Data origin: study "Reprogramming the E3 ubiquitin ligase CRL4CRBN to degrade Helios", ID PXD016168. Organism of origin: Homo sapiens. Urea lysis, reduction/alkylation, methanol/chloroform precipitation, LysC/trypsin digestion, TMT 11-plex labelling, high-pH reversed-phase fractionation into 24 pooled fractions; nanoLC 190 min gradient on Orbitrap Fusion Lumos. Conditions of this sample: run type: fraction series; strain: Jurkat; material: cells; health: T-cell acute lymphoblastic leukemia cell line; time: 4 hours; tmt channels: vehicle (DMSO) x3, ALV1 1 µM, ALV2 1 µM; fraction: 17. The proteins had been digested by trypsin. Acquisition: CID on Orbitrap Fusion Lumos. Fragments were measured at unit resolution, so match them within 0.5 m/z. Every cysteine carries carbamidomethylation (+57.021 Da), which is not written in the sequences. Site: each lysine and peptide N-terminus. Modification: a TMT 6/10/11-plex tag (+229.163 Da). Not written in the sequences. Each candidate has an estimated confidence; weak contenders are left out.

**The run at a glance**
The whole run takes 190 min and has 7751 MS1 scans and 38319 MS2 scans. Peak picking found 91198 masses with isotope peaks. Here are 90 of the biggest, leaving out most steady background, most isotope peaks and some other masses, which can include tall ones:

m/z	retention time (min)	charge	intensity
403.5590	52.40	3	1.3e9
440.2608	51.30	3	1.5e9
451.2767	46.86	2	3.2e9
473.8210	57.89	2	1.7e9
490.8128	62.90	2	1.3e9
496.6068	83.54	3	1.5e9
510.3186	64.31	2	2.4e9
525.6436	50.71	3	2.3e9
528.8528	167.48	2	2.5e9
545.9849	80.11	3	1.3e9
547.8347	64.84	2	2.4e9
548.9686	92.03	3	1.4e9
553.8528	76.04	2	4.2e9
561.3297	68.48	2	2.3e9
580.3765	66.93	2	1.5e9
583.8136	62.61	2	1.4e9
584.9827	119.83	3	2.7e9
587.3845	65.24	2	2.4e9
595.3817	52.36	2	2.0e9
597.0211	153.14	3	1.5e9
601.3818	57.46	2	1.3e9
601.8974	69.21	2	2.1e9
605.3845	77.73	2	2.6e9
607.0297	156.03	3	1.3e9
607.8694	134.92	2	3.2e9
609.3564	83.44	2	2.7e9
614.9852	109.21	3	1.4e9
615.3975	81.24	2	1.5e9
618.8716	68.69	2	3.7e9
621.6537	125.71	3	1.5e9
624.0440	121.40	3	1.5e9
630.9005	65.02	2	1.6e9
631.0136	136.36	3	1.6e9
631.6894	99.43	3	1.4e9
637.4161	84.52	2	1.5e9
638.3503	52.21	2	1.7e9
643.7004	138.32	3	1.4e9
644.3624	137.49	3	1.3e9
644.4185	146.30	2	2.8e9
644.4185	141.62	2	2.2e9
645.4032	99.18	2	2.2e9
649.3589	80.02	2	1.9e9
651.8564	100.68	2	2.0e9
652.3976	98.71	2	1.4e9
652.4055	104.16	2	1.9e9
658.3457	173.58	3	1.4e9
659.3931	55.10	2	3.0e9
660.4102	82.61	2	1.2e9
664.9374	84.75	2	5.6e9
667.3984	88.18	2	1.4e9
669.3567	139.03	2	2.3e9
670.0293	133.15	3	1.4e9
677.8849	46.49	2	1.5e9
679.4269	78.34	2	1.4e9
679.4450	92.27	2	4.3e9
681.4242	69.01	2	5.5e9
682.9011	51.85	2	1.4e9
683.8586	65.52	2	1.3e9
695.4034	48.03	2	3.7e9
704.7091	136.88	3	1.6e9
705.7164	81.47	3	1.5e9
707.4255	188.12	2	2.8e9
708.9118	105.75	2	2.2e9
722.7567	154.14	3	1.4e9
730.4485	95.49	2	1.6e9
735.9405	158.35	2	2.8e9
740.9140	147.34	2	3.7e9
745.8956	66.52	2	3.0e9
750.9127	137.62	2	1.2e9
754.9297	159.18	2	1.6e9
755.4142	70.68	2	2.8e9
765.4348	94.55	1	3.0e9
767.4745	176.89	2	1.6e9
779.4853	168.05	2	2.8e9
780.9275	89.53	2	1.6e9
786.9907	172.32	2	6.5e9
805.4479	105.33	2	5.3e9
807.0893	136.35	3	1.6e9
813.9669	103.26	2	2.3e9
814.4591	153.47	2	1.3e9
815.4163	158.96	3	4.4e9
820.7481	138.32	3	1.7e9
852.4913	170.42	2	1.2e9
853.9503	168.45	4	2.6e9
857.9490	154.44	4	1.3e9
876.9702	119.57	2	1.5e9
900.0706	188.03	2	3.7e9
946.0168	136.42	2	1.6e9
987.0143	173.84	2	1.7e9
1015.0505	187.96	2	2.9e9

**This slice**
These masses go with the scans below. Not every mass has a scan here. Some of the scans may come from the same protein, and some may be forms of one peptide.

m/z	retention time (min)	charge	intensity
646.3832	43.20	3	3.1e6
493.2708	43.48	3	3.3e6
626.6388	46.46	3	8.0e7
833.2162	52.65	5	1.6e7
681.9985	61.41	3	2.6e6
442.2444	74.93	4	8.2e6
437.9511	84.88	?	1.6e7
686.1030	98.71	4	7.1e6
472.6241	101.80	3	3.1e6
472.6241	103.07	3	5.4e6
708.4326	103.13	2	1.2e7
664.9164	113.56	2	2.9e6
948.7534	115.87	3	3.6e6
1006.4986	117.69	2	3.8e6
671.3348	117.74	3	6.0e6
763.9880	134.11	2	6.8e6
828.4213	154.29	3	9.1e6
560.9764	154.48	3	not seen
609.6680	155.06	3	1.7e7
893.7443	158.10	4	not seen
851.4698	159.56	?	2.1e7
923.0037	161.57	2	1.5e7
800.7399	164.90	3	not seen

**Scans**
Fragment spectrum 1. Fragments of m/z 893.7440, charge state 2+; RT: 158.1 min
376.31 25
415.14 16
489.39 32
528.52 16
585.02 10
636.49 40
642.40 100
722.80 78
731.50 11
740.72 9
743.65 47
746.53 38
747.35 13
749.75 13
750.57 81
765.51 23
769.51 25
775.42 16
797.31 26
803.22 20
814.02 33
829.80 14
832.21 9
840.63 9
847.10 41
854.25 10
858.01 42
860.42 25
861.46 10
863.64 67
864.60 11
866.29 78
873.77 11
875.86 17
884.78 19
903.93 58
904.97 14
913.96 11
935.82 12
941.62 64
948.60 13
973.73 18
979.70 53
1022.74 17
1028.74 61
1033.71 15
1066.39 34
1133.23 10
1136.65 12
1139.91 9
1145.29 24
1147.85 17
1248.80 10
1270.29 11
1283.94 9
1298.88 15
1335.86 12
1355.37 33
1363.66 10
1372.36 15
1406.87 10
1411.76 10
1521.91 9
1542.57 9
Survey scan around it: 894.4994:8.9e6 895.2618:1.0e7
Candidates, best first: no peptide assigned

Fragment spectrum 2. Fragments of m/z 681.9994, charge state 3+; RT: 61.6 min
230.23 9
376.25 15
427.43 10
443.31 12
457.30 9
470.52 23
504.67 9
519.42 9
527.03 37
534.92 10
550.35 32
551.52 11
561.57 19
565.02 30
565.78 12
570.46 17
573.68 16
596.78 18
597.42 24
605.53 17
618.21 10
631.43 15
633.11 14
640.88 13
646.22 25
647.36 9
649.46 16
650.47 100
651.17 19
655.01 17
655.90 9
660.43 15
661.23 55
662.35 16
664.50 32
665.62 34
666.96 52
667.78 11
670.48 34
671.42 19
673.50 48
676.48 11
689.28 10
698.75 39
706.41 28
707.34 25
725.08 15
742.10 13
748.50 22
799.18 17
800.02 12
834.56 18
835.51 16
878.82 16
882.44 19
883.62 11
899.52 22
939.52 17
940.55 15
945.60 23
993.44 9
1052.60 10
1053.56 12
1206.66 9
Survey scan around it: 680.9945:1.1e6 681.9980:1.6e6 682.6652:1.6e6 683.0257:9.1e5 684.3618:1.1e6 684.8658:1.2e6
Candidates, best first:
1. DGYM(+15.99)GIGLSAQGVNM(+15.99)NR	confident
Source protein: Ran-binding protein 9 (RANBP9, Q96S59) (or a close relative)
Fragment ions: 550.35: y4; 649.46: y5; 706.41: y6; 834.56: y7; 666.96: y13++; 882.44: b6; 939.52: b7; 1052.60: b8; 527.03: b8++; 570.46: b9++; 698.75: b12++; 878.82: b15++; 661.23: b11-H2O++; 551.52: y4 13C; 883.62: b6 13C

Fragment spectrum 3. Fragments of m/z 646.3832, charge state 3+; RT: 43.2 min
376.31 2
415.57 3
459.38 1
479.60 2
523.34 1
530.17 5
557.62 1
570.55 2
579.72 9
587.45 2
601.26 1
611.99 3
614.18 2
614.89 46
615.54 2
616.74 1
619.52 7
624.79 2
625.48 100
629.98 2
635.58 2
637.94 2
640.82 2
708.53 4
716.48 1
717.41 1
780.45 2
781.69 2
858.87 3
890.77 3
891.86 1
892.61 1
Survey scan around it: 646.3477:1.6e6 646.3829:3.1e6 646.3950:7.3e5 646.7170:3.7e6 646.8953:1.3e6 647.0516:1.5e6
Candidates, best first:
1. KLEQTVEQM(+15.99)K	fairly confident
Source protein: Calcium-binding and coiled-coil domain-containing protein 2 (CALCOCO2, Q13137)
Fragment ions: 376.31: y1; 780.45: y4; 619.52: y8++; 587.45: b1; 415.57: b3++; 479.60: b4++; 530.17: b5++; 579.72: b6++

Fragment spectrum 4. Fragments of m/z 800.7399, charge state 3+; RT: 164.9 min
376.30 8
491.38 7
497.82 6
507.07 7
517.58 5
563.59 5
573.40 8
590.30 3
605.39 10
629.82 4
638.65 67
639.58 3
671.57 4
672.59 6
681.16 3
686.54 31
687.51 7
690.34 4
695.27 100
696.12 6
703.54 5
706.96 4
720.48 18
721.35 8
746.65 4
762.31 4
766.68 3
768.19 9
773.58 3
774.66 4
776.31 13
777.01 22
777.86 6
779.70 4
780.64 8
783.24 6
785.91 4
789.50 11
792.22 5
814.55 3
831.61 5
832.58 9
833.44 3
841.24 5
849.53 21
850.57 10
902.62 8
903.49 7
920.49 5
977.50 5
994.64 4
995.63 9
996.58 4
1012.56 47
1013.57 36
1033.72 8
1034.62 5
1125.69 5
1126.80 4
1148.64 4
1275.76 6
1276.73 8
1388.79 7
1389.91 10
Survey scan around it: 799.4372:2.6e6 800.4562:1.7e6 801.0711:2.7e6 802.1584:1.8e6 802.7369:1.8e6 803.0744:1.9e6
Candidates, best first:
1. TEIISEMNQIYEDNDK	confident
Source protein: Shugoshin 2 (SGO2, Q562F6)
Fragment ions: 376.30: y1; 491.38: y2; 605.39: y3; 720.48: y4; 849.53: y5; 1012.56: y6; 1125.69: y7; 814.55: y11++; 573.40: b3; 686.54: b4; 773.58: b5; 902.62: b6; 1033.72: b7; 1275.76: b9; 638.65: b9++; 1388.79: b10; 695.27: b10++; 776.31: b11++; 994.64: y6-H2O; 995.63: y6-NH3; 687.51: b4 13C; 721.35: y4 13C; 850.57: y5 13C; 996.58: y6-NH3 13C; 1013.57: y6 13C; 1034.62: b7 13C; 1126.80: y7 13C

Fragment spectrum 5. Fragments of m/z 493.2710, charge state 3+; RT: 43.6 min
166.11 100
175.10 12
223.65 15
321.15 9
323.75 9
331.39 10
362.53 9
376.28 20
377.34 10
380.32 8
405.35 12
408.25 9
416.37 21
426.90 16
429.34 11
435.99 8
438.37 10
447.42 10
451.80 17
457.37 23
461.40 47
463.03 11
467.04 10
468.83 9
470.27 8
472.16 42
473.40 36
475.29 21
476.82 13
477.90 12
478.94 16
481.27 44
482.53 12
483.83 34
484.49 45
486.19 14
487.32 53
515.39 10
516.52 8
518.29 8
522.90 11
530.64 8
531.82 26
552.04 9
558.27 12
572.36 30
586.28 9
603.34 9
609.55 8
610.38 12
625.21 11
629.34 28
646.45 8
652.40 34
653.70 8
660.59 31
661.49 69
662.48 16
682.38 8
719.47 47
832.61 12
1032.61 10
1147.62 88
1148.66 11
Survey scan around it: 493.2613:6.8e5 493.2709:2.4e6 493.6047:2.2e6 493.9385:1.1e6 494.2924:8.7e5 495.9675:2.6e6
Candidates, best first:
1. GEVGFLAEDRR	confident
Source protein: DNA-binding protein SMUBP-2 (IGHMBP2, P38935)
Fragment ions: 175.10: y1; 331.39: y2; 166.11: y2++; 223.65: y3++; 646.45: y5; 323.75: y5++; 380.32: y6++; 482.53: y8++; 531.82: y9++; 416.37: b2; 515.39: b3; 572.36: b4; 719.47: b5; 832.61: b6; 1032.61: b8; 1147.62: b9; 652.40: b10++; 429.34: y3-NH3; 558.27: y4-NH3; 1148.66: b9 13C

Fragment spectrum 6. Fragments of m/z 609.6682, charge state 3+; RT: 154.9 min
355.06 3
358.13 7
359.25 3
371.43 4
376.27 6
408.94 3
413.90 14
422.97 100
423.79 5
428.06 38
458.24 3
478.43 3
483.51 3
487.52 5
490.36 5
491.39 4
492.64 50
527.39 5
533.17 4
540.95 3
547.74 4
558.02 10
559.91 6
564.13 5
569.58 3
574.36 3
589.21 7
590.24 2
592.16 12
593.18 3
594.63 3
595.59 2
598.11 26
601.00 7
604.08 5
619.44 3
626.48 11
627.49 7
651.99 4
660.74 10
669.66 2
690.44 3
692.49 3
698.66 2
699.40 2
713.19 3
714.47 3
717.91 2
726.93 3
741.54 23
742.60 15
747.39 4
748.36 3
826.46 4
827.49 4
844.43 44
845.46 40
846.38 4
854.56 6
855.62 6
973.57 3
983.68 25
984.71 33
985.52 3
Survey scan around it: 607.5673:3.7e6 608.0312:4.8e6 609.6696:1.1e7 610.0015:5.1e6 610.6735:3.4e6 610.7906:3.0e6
Candidates, best first:
1. AILVDLEPGTMDS(-18.01)VR	tentative
2. AILVDLEPGTMD(-18.01)SVR	doubtful
Source protein: Tubulin beta chain (TUBB, P07437) (or a close relative), if the peptide is right
Fragment ions (first sequence): 458.24: y4; 589.21: y5; 690.44: y6; 747.39: y7; 844.43: y8; 422.97: y8++; 527.39: b3; 626.48: b4; 741.54: b5; 854.56: b6; 428.06: b6++; 983.68: b7; 492.64: b7++; 413.90: y8-H2O++; 590.24: y5 13C

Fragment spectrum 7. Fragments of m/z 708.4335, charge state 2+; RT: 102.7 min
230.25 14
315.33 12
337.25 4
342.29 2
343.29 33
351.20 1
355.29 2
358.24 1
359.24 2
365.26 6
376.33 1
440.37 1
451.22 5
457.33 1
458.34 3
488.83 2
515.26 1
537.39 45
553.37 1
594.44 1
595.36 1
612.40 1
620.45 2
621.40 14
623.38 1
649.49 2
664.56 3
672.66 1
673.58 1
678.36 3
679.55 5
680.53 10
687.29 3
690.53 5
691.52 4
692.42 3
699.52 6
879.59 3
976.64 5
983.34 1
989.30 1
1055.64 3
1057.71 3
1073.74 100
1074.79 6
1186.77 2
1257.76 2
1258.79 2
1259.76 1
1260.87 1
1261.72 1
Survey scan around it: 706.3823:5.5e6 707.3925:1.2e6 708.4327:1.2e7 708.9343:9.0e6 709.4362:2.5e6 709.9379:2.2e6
Candidates, best first:
1. IPPGIPPGVPSR	confident
Source protein: Dynamin-2 (DNM2, P50570)
Fragment ions: 359.24: y3; 458.34: y4; 879.59: y9; 976.64: y10; 1073.74: y11; 343.29: b1; 537.39: b3; 1057.71: b9; 1055.64: y11-H2O; 690.53: b5-NH3; 315.33: a1; 679.55: a5; 699.52: p-H2O++; 1074.79: y11 13C

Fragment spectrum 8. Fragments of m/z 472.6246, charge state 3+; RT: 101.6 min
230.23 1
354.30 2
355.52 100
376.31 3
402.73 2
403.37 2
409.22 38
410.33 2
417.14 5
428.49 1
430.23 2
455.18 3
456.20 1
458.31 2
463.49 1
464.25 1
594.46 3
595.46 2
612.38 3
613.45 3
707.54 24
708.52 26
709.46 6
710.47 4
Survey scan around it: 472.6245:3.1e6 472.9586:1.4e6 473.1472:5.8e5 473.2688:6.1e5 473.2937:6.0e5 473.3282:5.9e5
Candidates, best first:
1. IPPGIPPGVPSR	fairly confident
Source protein: Dynamin-2 (DNM2, P50570)
Fragment ions: 458.31: y4; 612.38: y6; 355.52: y7++; 594.46: b4; 707.54: b5; 354.30: b5++

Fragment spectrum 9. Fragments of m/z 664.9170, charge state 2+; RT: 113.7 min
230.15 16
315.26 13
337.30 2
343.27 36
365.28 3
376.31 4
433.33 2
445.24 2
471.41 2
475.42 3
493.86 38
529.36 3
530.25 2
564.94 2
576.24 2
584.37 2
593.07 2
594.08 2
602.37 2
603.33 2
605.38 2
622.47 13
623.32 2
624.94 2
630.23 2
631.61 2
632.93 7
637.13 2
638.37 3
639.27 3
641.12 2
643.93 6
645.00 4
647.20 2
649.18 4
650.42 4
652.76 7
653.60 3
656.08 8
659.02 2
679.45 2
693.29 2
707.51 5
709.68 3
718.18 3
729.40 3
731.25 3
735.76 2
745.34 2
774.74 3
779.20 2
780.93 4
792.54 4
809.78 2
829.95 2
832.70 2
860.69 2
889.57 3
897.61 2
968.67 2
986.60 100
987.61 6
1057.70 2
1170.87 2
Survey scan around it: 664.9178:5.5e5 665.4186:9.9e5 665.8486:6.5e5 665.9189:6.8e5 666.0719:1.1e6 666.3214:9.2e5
Candidates, best first:
1. IPPGIPPGVPR	confident
Source protein: a variant or close relative of Dynamin-2 (DNM2, P50570)
Fragment ions: 622.47: y6; 792.54: y8; 889.57: y9; 986.60: y10; 493.86: y10++; 343.27: b1; 707.51: b5; 1057.70: b9; 315.26: a1; 656.08: p-H2O++; 623.32: y6 13C; 987.61: y10 13C

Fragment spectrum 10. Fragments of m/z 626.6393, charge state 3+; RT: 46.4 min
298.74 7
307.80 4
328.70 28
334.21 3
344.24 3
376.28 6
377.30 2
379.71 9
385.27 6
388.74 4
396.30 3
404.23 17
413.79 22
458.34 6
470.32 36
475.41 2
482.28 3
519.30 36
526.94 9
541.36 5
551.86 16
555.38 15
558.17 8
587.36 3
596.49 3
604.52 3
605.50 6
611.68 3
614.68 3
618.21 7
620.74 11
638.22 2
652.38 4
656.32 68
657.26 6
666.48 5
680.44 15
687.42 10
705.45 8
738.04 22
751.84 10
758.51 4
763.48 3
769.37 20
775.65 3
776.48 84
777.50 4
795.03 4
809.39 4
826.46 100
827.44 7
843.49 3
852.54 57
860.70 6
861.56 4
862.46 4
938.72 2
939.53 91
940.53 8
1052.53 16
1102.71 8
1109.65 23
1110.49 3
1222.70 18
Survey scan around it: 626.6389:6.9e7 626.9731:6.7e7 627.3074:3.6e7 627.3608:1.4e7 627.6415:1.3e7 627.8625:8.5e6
Candidates, best first:
1. EVCSAYLGLHDNDR	confident
Source protein: Putative RNA-binding protein Luc7-like 2 (LUC7L2, Q9Y383) (or a close relative)
Fragment ions: 404.23: y3; 519.30: y4; 656.32: y5; 328.70: y5++; 769.37: y6; 385.27: y6++; 826.46: y7; 413.79: y7++; 470.32: y8++; 1102.71: y9; 551.86: y9++; 587.36: y10++; 458.34: b2; 705.45: b4; 776.48: b5; 1052.53: b7; 526.94: b7++; 1109.65: b8; 555.38: b8++; 1222.70: b9; 680.44: b10++; 738.04: b11++; 795.03: b12++; 852.54: b13++; 809.39: y7-NH3; 687.42: b4-H2O; 758.51: b5-H2O; 843.49: b13-H2O++; 939.53: y8 or b6; 620.74: p-H2O+++; 657.26: y5 13C; 777.50: b5 13C; 827.44: y7 13C; 1110.49: b8 13C

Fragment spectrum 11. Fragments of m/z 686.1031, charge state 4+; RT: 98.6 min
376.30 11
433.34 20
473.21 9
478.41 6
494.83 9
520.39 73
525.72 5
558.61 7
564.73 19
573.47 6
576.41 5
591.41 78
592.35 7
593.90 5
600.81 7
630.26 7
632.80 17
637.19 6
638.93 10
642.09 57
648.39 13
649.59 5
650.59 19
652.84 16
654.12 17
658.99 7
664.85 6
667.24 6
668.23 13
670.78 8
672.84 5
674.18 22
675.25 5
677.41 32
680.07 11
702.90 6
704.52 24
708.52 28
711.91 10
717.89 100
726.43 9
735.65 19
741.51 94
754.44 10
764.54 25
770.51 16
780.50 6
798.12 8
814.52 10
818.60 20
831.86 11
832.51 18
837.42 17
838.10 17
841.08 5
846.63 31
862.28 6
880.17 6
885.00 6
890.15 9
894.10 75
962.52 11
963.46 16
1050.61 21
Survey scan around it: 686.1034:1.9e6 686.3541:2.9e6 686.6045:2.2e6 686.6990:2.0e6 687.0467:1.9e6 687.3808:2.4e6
Candidates, best first:
1. PFSSPSMSPSHGMNIHNLASGK	confident
Source protein: Ran-binding protein 9 (RANBP9, Q96S59)
Fragment ions: 376.30: y1; 433.34: y2; 520.39: y3; 591.41: y4; 704.52: y5; 818.60: y6; 478.41: y7++; 754.44: y12++; 798.12: y13++; 846.63: y14++; 890.15: y15++; 648.39: b4; 832.51: b6; 963.46: b7; 1050.61: b8; 780.50: b13++; 837.42: b14++; 894.10: b15++; 962.52: b16++; 642.09: b16+++; 717.89: b18+++; 741.51: b19+++; 573.47: y4-H2O; 814.52: b6-H2O; 885.00: b15-H2O++; 592.35: y4 13C

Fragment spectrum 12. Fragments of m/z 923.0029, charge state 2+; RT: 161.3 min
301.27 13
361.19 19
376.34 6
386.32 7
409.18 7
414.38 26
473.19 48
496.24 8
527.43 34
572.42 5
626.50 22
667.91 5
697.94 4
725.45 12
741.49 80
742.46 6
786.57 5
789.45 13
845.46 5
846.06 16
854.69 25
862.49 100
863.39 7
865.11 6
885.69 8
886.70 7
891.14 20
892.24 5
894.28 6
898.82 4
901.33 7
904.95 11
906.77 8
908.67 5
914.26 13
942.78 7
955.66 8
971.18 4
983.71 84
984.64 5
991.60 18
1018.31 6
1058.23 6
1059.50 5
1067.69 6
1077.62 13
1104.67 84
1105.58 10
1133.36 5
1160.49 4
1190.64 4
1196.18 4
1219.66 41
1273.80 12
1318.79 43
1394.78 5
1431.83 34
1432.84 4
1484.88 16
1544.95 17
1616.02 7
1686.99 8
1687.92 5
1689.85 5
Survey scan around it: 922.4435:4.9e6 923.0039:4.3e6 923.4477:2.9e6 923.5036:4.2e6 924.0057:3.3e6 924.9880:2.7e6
Candidates, best first:
1. AILVDLEPGTMDSVR	confident
Source protein: Tubulin beta chain (TUBB, P07437) (or a close relative)
Fragment ions: 361.19: y3; 862.49: y8; 991.60: y9; 496.24: y9++; 1104.67: y10; 1219.66: y11; 1318.79: y12; 1431.83: y13; 1544.95: y14; 301.27: b1; 414.38: b2; 527.43: b3; 626.50: b4; 741.49: b5; 854.69: b6; 983.71: b7; 1484.88: b12; 845.46: y8-NH3; 386.32: a2; 955.66: a7; 914.26: p-H2O++; 742.46: b5 13C; 863.39: y8 13C; 984.64: b7 13C; 1105.58: y10 13C; 1432.84: y13 13C

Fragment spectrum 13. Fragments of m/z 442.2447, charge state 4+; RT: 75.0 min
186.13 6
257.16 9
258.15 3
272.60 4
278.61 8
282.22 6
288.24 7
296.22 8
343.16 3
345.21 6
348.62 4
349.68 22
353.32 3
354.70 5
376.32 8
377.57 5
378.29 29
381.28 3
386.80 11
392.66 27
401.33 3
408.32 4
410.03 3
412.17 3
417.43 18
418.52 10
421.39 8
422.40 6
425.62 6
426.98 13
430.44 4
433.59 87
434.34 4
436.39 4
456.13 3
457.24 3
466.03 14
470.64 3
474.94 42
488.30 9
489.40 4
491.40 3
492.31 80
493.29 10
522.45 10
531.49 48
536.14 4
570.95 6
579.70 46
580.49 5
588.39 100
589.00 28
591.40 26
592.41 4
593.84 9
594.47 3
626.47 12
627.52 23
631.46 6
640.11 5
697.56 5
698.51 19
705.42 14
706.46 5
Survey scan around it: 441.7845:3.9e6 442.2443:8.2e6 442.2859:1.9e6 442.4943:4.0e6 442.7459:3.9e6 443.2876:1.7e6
Candidates, best first:
1. DFVNLDHAHSLLR	confident
Source protein: Programmed cell death protein 2-like (PDCD2L, Q9BRP1)
Fragment ions: 288.24: y2; 401.33: y3; 488.30: y4; 417.43: y7++; 531.49: y9++; 588.39: y10++; 345.21: b1; 492.31: b2; 591.40: b3; 705.42: b4; 522.45: y9-H2O++; 474.94: y8++ or y12+++; 489.40: y4 13C; 493.29: b2 13C; 592.41: b3 13C; 706.46: b4 13C

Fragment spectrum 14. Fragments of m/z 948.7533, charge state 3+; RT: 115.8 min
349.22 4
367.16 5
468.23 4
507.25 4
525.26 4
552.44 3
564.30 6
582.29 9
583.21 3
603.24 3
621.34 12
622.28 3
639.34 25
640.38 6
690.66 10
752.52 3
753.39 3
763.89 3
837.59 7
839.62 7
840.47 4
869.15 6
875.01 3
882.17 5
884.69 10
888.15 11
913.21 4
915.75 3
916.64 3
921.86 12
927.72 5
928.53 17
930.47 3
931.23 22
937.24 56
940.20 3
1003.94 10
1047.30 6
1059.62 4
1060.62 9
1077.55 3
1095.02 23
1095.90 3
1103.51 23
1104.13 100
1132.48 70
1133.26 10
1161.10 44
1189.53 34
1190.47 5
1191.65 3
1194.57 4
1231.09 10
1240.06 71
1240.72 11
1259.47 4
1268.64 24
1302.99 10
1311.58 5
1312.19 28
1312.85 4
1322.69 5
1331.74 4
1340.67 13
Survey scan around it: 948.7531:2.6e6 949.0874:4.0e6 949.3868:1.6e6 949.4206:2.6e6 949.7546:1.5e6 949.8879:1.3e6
Candidates, best first:
1. EAESCDCLQGFQLTHSLGGGTGSGM(+15.99)	confident
Source protein: Tubulin beta chain (TUBB, P07437) (or a close relative)
Fragment ions: 367.16: y4; 468.23: y5; 525.26: y6; 582.29: y7; 639.34: y8; 752.52: y9; 839.62: y10; 1077.55: y12; 1194.57: b8; 1322.69: b9; 690.66: b10++; 884.69: b13++; 1003.94: b15++; 1047.30: b16++; 1103.51: b17++; 1132.48: b18++; 1189.53: b20++; 1240.06: b21++; 1311.58: b23++; 349.22: y4-H2O; 507.25: y6-H2O; 564.30: y7-H2O; 621.34: y8-H2O; 583.21: y7 13C; 622.28: y8-H2O 13C; 640.38: y8 13C; 840.47: y10 13C

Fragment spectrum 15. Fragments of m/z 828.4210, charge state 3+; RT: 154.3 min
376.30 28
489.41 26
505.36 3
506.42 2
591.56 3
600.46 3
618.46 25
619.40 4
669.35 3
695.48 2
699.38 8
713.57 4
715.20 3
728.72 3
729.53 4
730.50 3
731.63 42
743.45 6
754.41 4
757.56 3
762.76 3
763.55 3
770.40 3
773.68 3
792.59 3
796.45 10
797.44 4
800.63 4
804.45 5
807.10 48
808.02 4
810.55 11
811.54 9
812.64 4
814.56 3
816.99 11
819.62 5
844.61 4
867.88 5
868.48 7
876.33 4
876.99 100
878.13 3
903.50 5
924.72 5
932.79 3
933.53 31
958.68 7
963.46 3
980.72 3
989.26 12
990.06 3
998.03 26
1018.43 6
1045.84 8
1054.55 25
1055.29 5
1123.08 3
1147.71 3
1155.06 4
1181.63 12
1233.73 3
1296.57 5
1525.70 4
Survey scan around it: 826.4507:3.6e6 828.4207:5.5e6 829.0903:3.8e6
Candidates, best first:
1. DNGNLCDYDTQNILELK	confident
Source protein: Shugoshin 2 (SGO2, Q562F6)
Fragment ions: 376.30: y1; 489.41: y2; 618.46: y3; 731.63: y4; 844.61: y5; 958.68: y6; 743.45: b5; 903.50: b6; 1018.43: b7; 1181.63: b8; 1296.57: b9; 699.38: b10++; 1525.70: b11; 763.55: b11++; 876.99: b13++; 933.53: b14++; 998.03: b15++; 1054.55: b16++; 600.46: y3-H2O; 713.57: y4-H2O; 754.41: b11-H2O++; 989.26: b15-H2O++; 1045.84: b16-H2O++; 619.40: y3 13C

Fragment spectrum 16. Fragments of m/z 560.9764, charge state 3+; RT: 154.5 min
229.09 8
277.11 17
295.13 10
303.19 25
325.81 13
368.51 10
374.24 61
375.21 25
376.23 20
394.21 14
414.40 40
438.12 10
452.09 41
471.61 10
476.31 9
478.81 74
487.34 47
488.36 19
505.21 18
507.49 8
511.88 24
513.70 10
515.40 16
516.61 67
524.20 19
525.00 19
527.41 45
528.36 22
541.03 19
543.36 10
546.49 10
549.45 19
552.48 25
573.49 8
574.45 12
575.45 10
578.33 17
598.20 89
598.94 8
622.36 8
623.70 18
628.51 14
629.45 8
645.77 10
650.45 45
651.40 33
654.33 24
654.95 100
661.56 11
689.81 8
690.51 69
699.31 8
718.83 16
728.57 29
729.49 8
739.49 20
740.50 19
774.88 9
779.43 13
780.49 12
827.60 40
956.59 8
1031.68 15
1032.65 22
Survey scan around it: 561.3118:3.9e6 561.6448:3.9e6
Candidates, best first:
1. LALPDYEYLAQR	confident
Source protein: Centriolar satellite-associated tubulin polyglutamylase complex regulator 1 (CSTPP1, Q9H6J7)
Fragment ions: 303.19: y2; 374.24: y3; 487.34: y4; 650.45: y5; 325.81: y5++; 779.43: y6; 414.40: b2; 527.41: b3; 739.49: b5; 452.09: b6++; 1031.68: b7; 516.61: b7++; 598.20: b8++; 654.33: b9++; 689.81: b10++; 507.49: b7-H2O++; 488.36: y4 13C

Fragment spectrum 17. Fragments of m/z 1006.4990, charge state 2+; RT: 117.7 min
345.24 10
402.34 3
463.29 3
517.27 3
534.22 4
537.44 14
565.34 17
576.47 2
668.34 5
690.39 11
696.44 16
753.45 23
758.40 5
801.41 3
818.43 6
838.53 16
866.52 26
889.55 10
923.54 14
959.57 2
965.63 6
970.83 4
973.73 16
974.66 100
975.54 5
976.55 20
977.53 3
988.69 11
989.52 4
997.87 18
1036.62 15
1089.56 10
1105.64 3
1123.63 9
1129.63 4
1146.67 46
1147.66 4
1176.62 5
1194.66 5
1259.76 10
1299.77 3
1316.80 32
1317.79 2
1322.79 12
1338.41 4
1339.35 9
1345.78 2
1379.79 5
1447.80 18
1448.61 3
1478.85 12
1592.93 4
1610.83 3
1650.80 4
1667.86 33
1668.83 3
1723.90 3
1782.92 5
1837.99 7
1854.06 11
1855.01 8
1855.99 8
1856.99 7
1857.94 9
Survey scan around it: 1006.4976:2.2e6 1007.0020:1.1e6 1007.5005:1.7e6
Candidates, best first:
1. DGYMGIGLSAQGVNMNR	confident
Source protein: Ran-binding protein 9 (RANBP9, Q96S59) (or a close relative)
Fragment ions: 534.22: y4; 690.39: y6; 818.43: y7; 889.55: y8; 976.55: y9; 1089.56: y10; 1146.67: y11; 1259.76: y12; 1316.80: y13; 1447.80: y14; 1610.83: y15; 1667.86: y16; 345.24: b1; 402.34: b2; 565.34: b3; 696.44: b4; 753.45: b5; 866.52: b6; 923.54: b7; 1036.62: b8; 1123.63: b9; 1194.66: b10; 1322.79: b11; 1379.79: b12; 1478.85: b13; 1592.93: b14; 1723.90: b15; 1837.99: b16; 517.27: y4-NH3; 801.41: y7-NH3; 959.57: y9-NH3; 1129.63: y11-NH3; 1299.77: y13-NH3; 1650.80: y16-NH3; 1105.64: b9-H2O; 1176.62: b10-H2O; 537.44: a3; 668.34: a4; 838.53: a6; 997.87: p-H2O++; 977.53: y9 13C; 1147.66: y11 13C; 1317.79: y13 13C; 1448.61: y14 13C; 1668.83: y16 13C

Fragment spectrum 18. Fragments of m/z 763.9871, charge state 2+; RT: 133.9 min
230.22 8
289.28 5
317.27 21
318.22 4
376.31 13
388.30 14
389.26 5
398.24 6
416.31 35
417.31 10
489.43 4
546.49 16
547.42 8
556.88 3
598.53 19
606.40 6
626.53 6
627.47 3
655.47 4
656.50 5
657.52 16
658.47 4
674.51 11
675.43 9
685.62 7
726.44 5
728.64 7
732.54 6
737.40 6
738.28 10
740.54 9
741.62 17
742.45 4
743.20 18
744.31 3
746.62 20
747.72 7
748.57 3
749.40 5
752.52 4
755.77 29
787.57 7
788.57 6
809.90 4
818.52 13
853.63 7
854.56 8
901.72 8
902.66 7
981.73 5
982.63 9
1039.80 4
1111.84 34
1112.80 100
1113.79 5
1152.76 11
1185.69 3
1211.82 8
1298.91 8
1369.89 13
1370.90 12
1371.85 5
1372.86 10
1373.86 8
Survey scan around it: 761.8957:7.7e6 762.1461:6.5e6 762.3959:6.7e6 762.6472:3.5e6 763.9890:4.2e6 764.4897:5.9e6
Candidates, best first:
1. SVPLNIQGLK	confident
Source protein: Histone-lysine N-methyltransferase NSD3 (NSD3, Q9BZ95)
Fragment ions: 376.31: y1; 489.43: y2; 546.49: y3; 674.51: y4; 787.57: y5; 901.72: y6; 1111.84: y8; 317.27: b1; 416.31: b2; 626.53: b4; 740.54: b5; 853.63: b6; 981.73: b7; 656.50: y4-H2O; 657.52: y4-NH3; 398.24: b2-H2O; 289.28: a1; 388.30: a2; 598.53: a4; 417.31: b2 13C; 547.42: y3 13C; 627.47: b4 13C; 658.47: y4-NH3 13C

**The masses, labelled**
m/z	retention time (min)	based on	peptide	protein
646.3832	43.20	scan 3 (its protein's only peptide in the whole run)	KLEQTVEQM(+15.99)K	CALCOCO2 (rests on one peptide)
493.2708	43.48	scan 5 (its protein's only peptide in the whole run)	GEVGFLAEDRR	IGHMBP2 (rests on one peptide)
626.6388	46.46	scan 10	EVCSAYLGLHDNDR	LUC7L2 (or a close relative)
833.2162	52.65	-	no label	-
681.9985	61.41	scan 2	DGYM(+15.99)GIGLSAQGVNM(+15.99)NR	RANBP9 (or a close relative)
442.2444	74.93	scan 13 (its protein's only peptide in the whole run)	DFVNLDHAHSLLR	PDCD2L (rests on one peptide)
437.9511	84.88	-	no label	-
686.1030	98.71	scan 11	PFSSPSMSPSHGMNIHNLASGK	RANBP9
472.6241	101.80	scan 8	IPPGIPPGVPSR	DNM2
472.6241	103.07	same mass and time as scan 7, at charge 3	IPPGIPPGVPSR	DNM2
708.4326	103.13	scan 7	IPPGIPPGVPSR	DNM2
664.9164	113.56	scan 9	IPPGIPPGVPR	a variant or close relative of DNM2
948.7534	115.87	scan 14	EAESCDCLQGFQLTHSLGGGTGSGM(+15.99)	TUBB (or a close relative)
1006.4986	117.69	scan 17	DGYMGIGLSAQGVNMNR	RANBP9 (or a close relative)
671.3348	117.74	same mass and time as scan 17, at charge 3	DGYMGIGLSAQGVNMNR	RANBP9 (or a close relative)
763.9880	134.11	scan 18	SVPLNIQGLK	NSD3
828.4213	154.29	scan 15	DNGNLCDYDTQNILELK	SGO2
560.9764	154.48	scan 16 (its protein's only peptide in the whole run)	LALPDYEYLAQR	CSTPP1 (rests on one peptide)
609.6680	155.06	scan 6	AILVDLEPGTMDS(-18.01)VR (uncertain)	TUBB (or a close relative), if the peptide is right
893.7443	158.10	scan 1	no label	-
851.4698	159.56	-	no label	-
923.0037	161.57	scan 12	AILVDLEPGTMDSVR	TUBB (or a close relative)
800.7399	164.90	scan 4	TEIISEMNQIYEDNDK	SGO2

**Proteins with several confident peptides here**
- Scans 2, 11 and 17: 2 peptides of Ran-binding protein 9 (RANBP9, Q96S59). These scans cover residues 227-243 and 480-501 of its 729 residues. 1 of the peptides could also come from a close relative.
- Scans 4 and 15: 2 peptides of Shugoshin 2 (SGO2, Q562F6). These scans cover residues 871-887 and 914-929 of its 1265 residues.
- Scans 7, 8 and 9: 2 peptides of Dynamin-2 (DNM2, P50570) or of its close relatives.
- Scans 12 and 14: 2 peptides of Tubulin beta chain (TUBB, P07437). These scans cover residues 63-77 and 123-147 of its 444 residues. Each could also come from a close relative. Scan 6 may belong here too.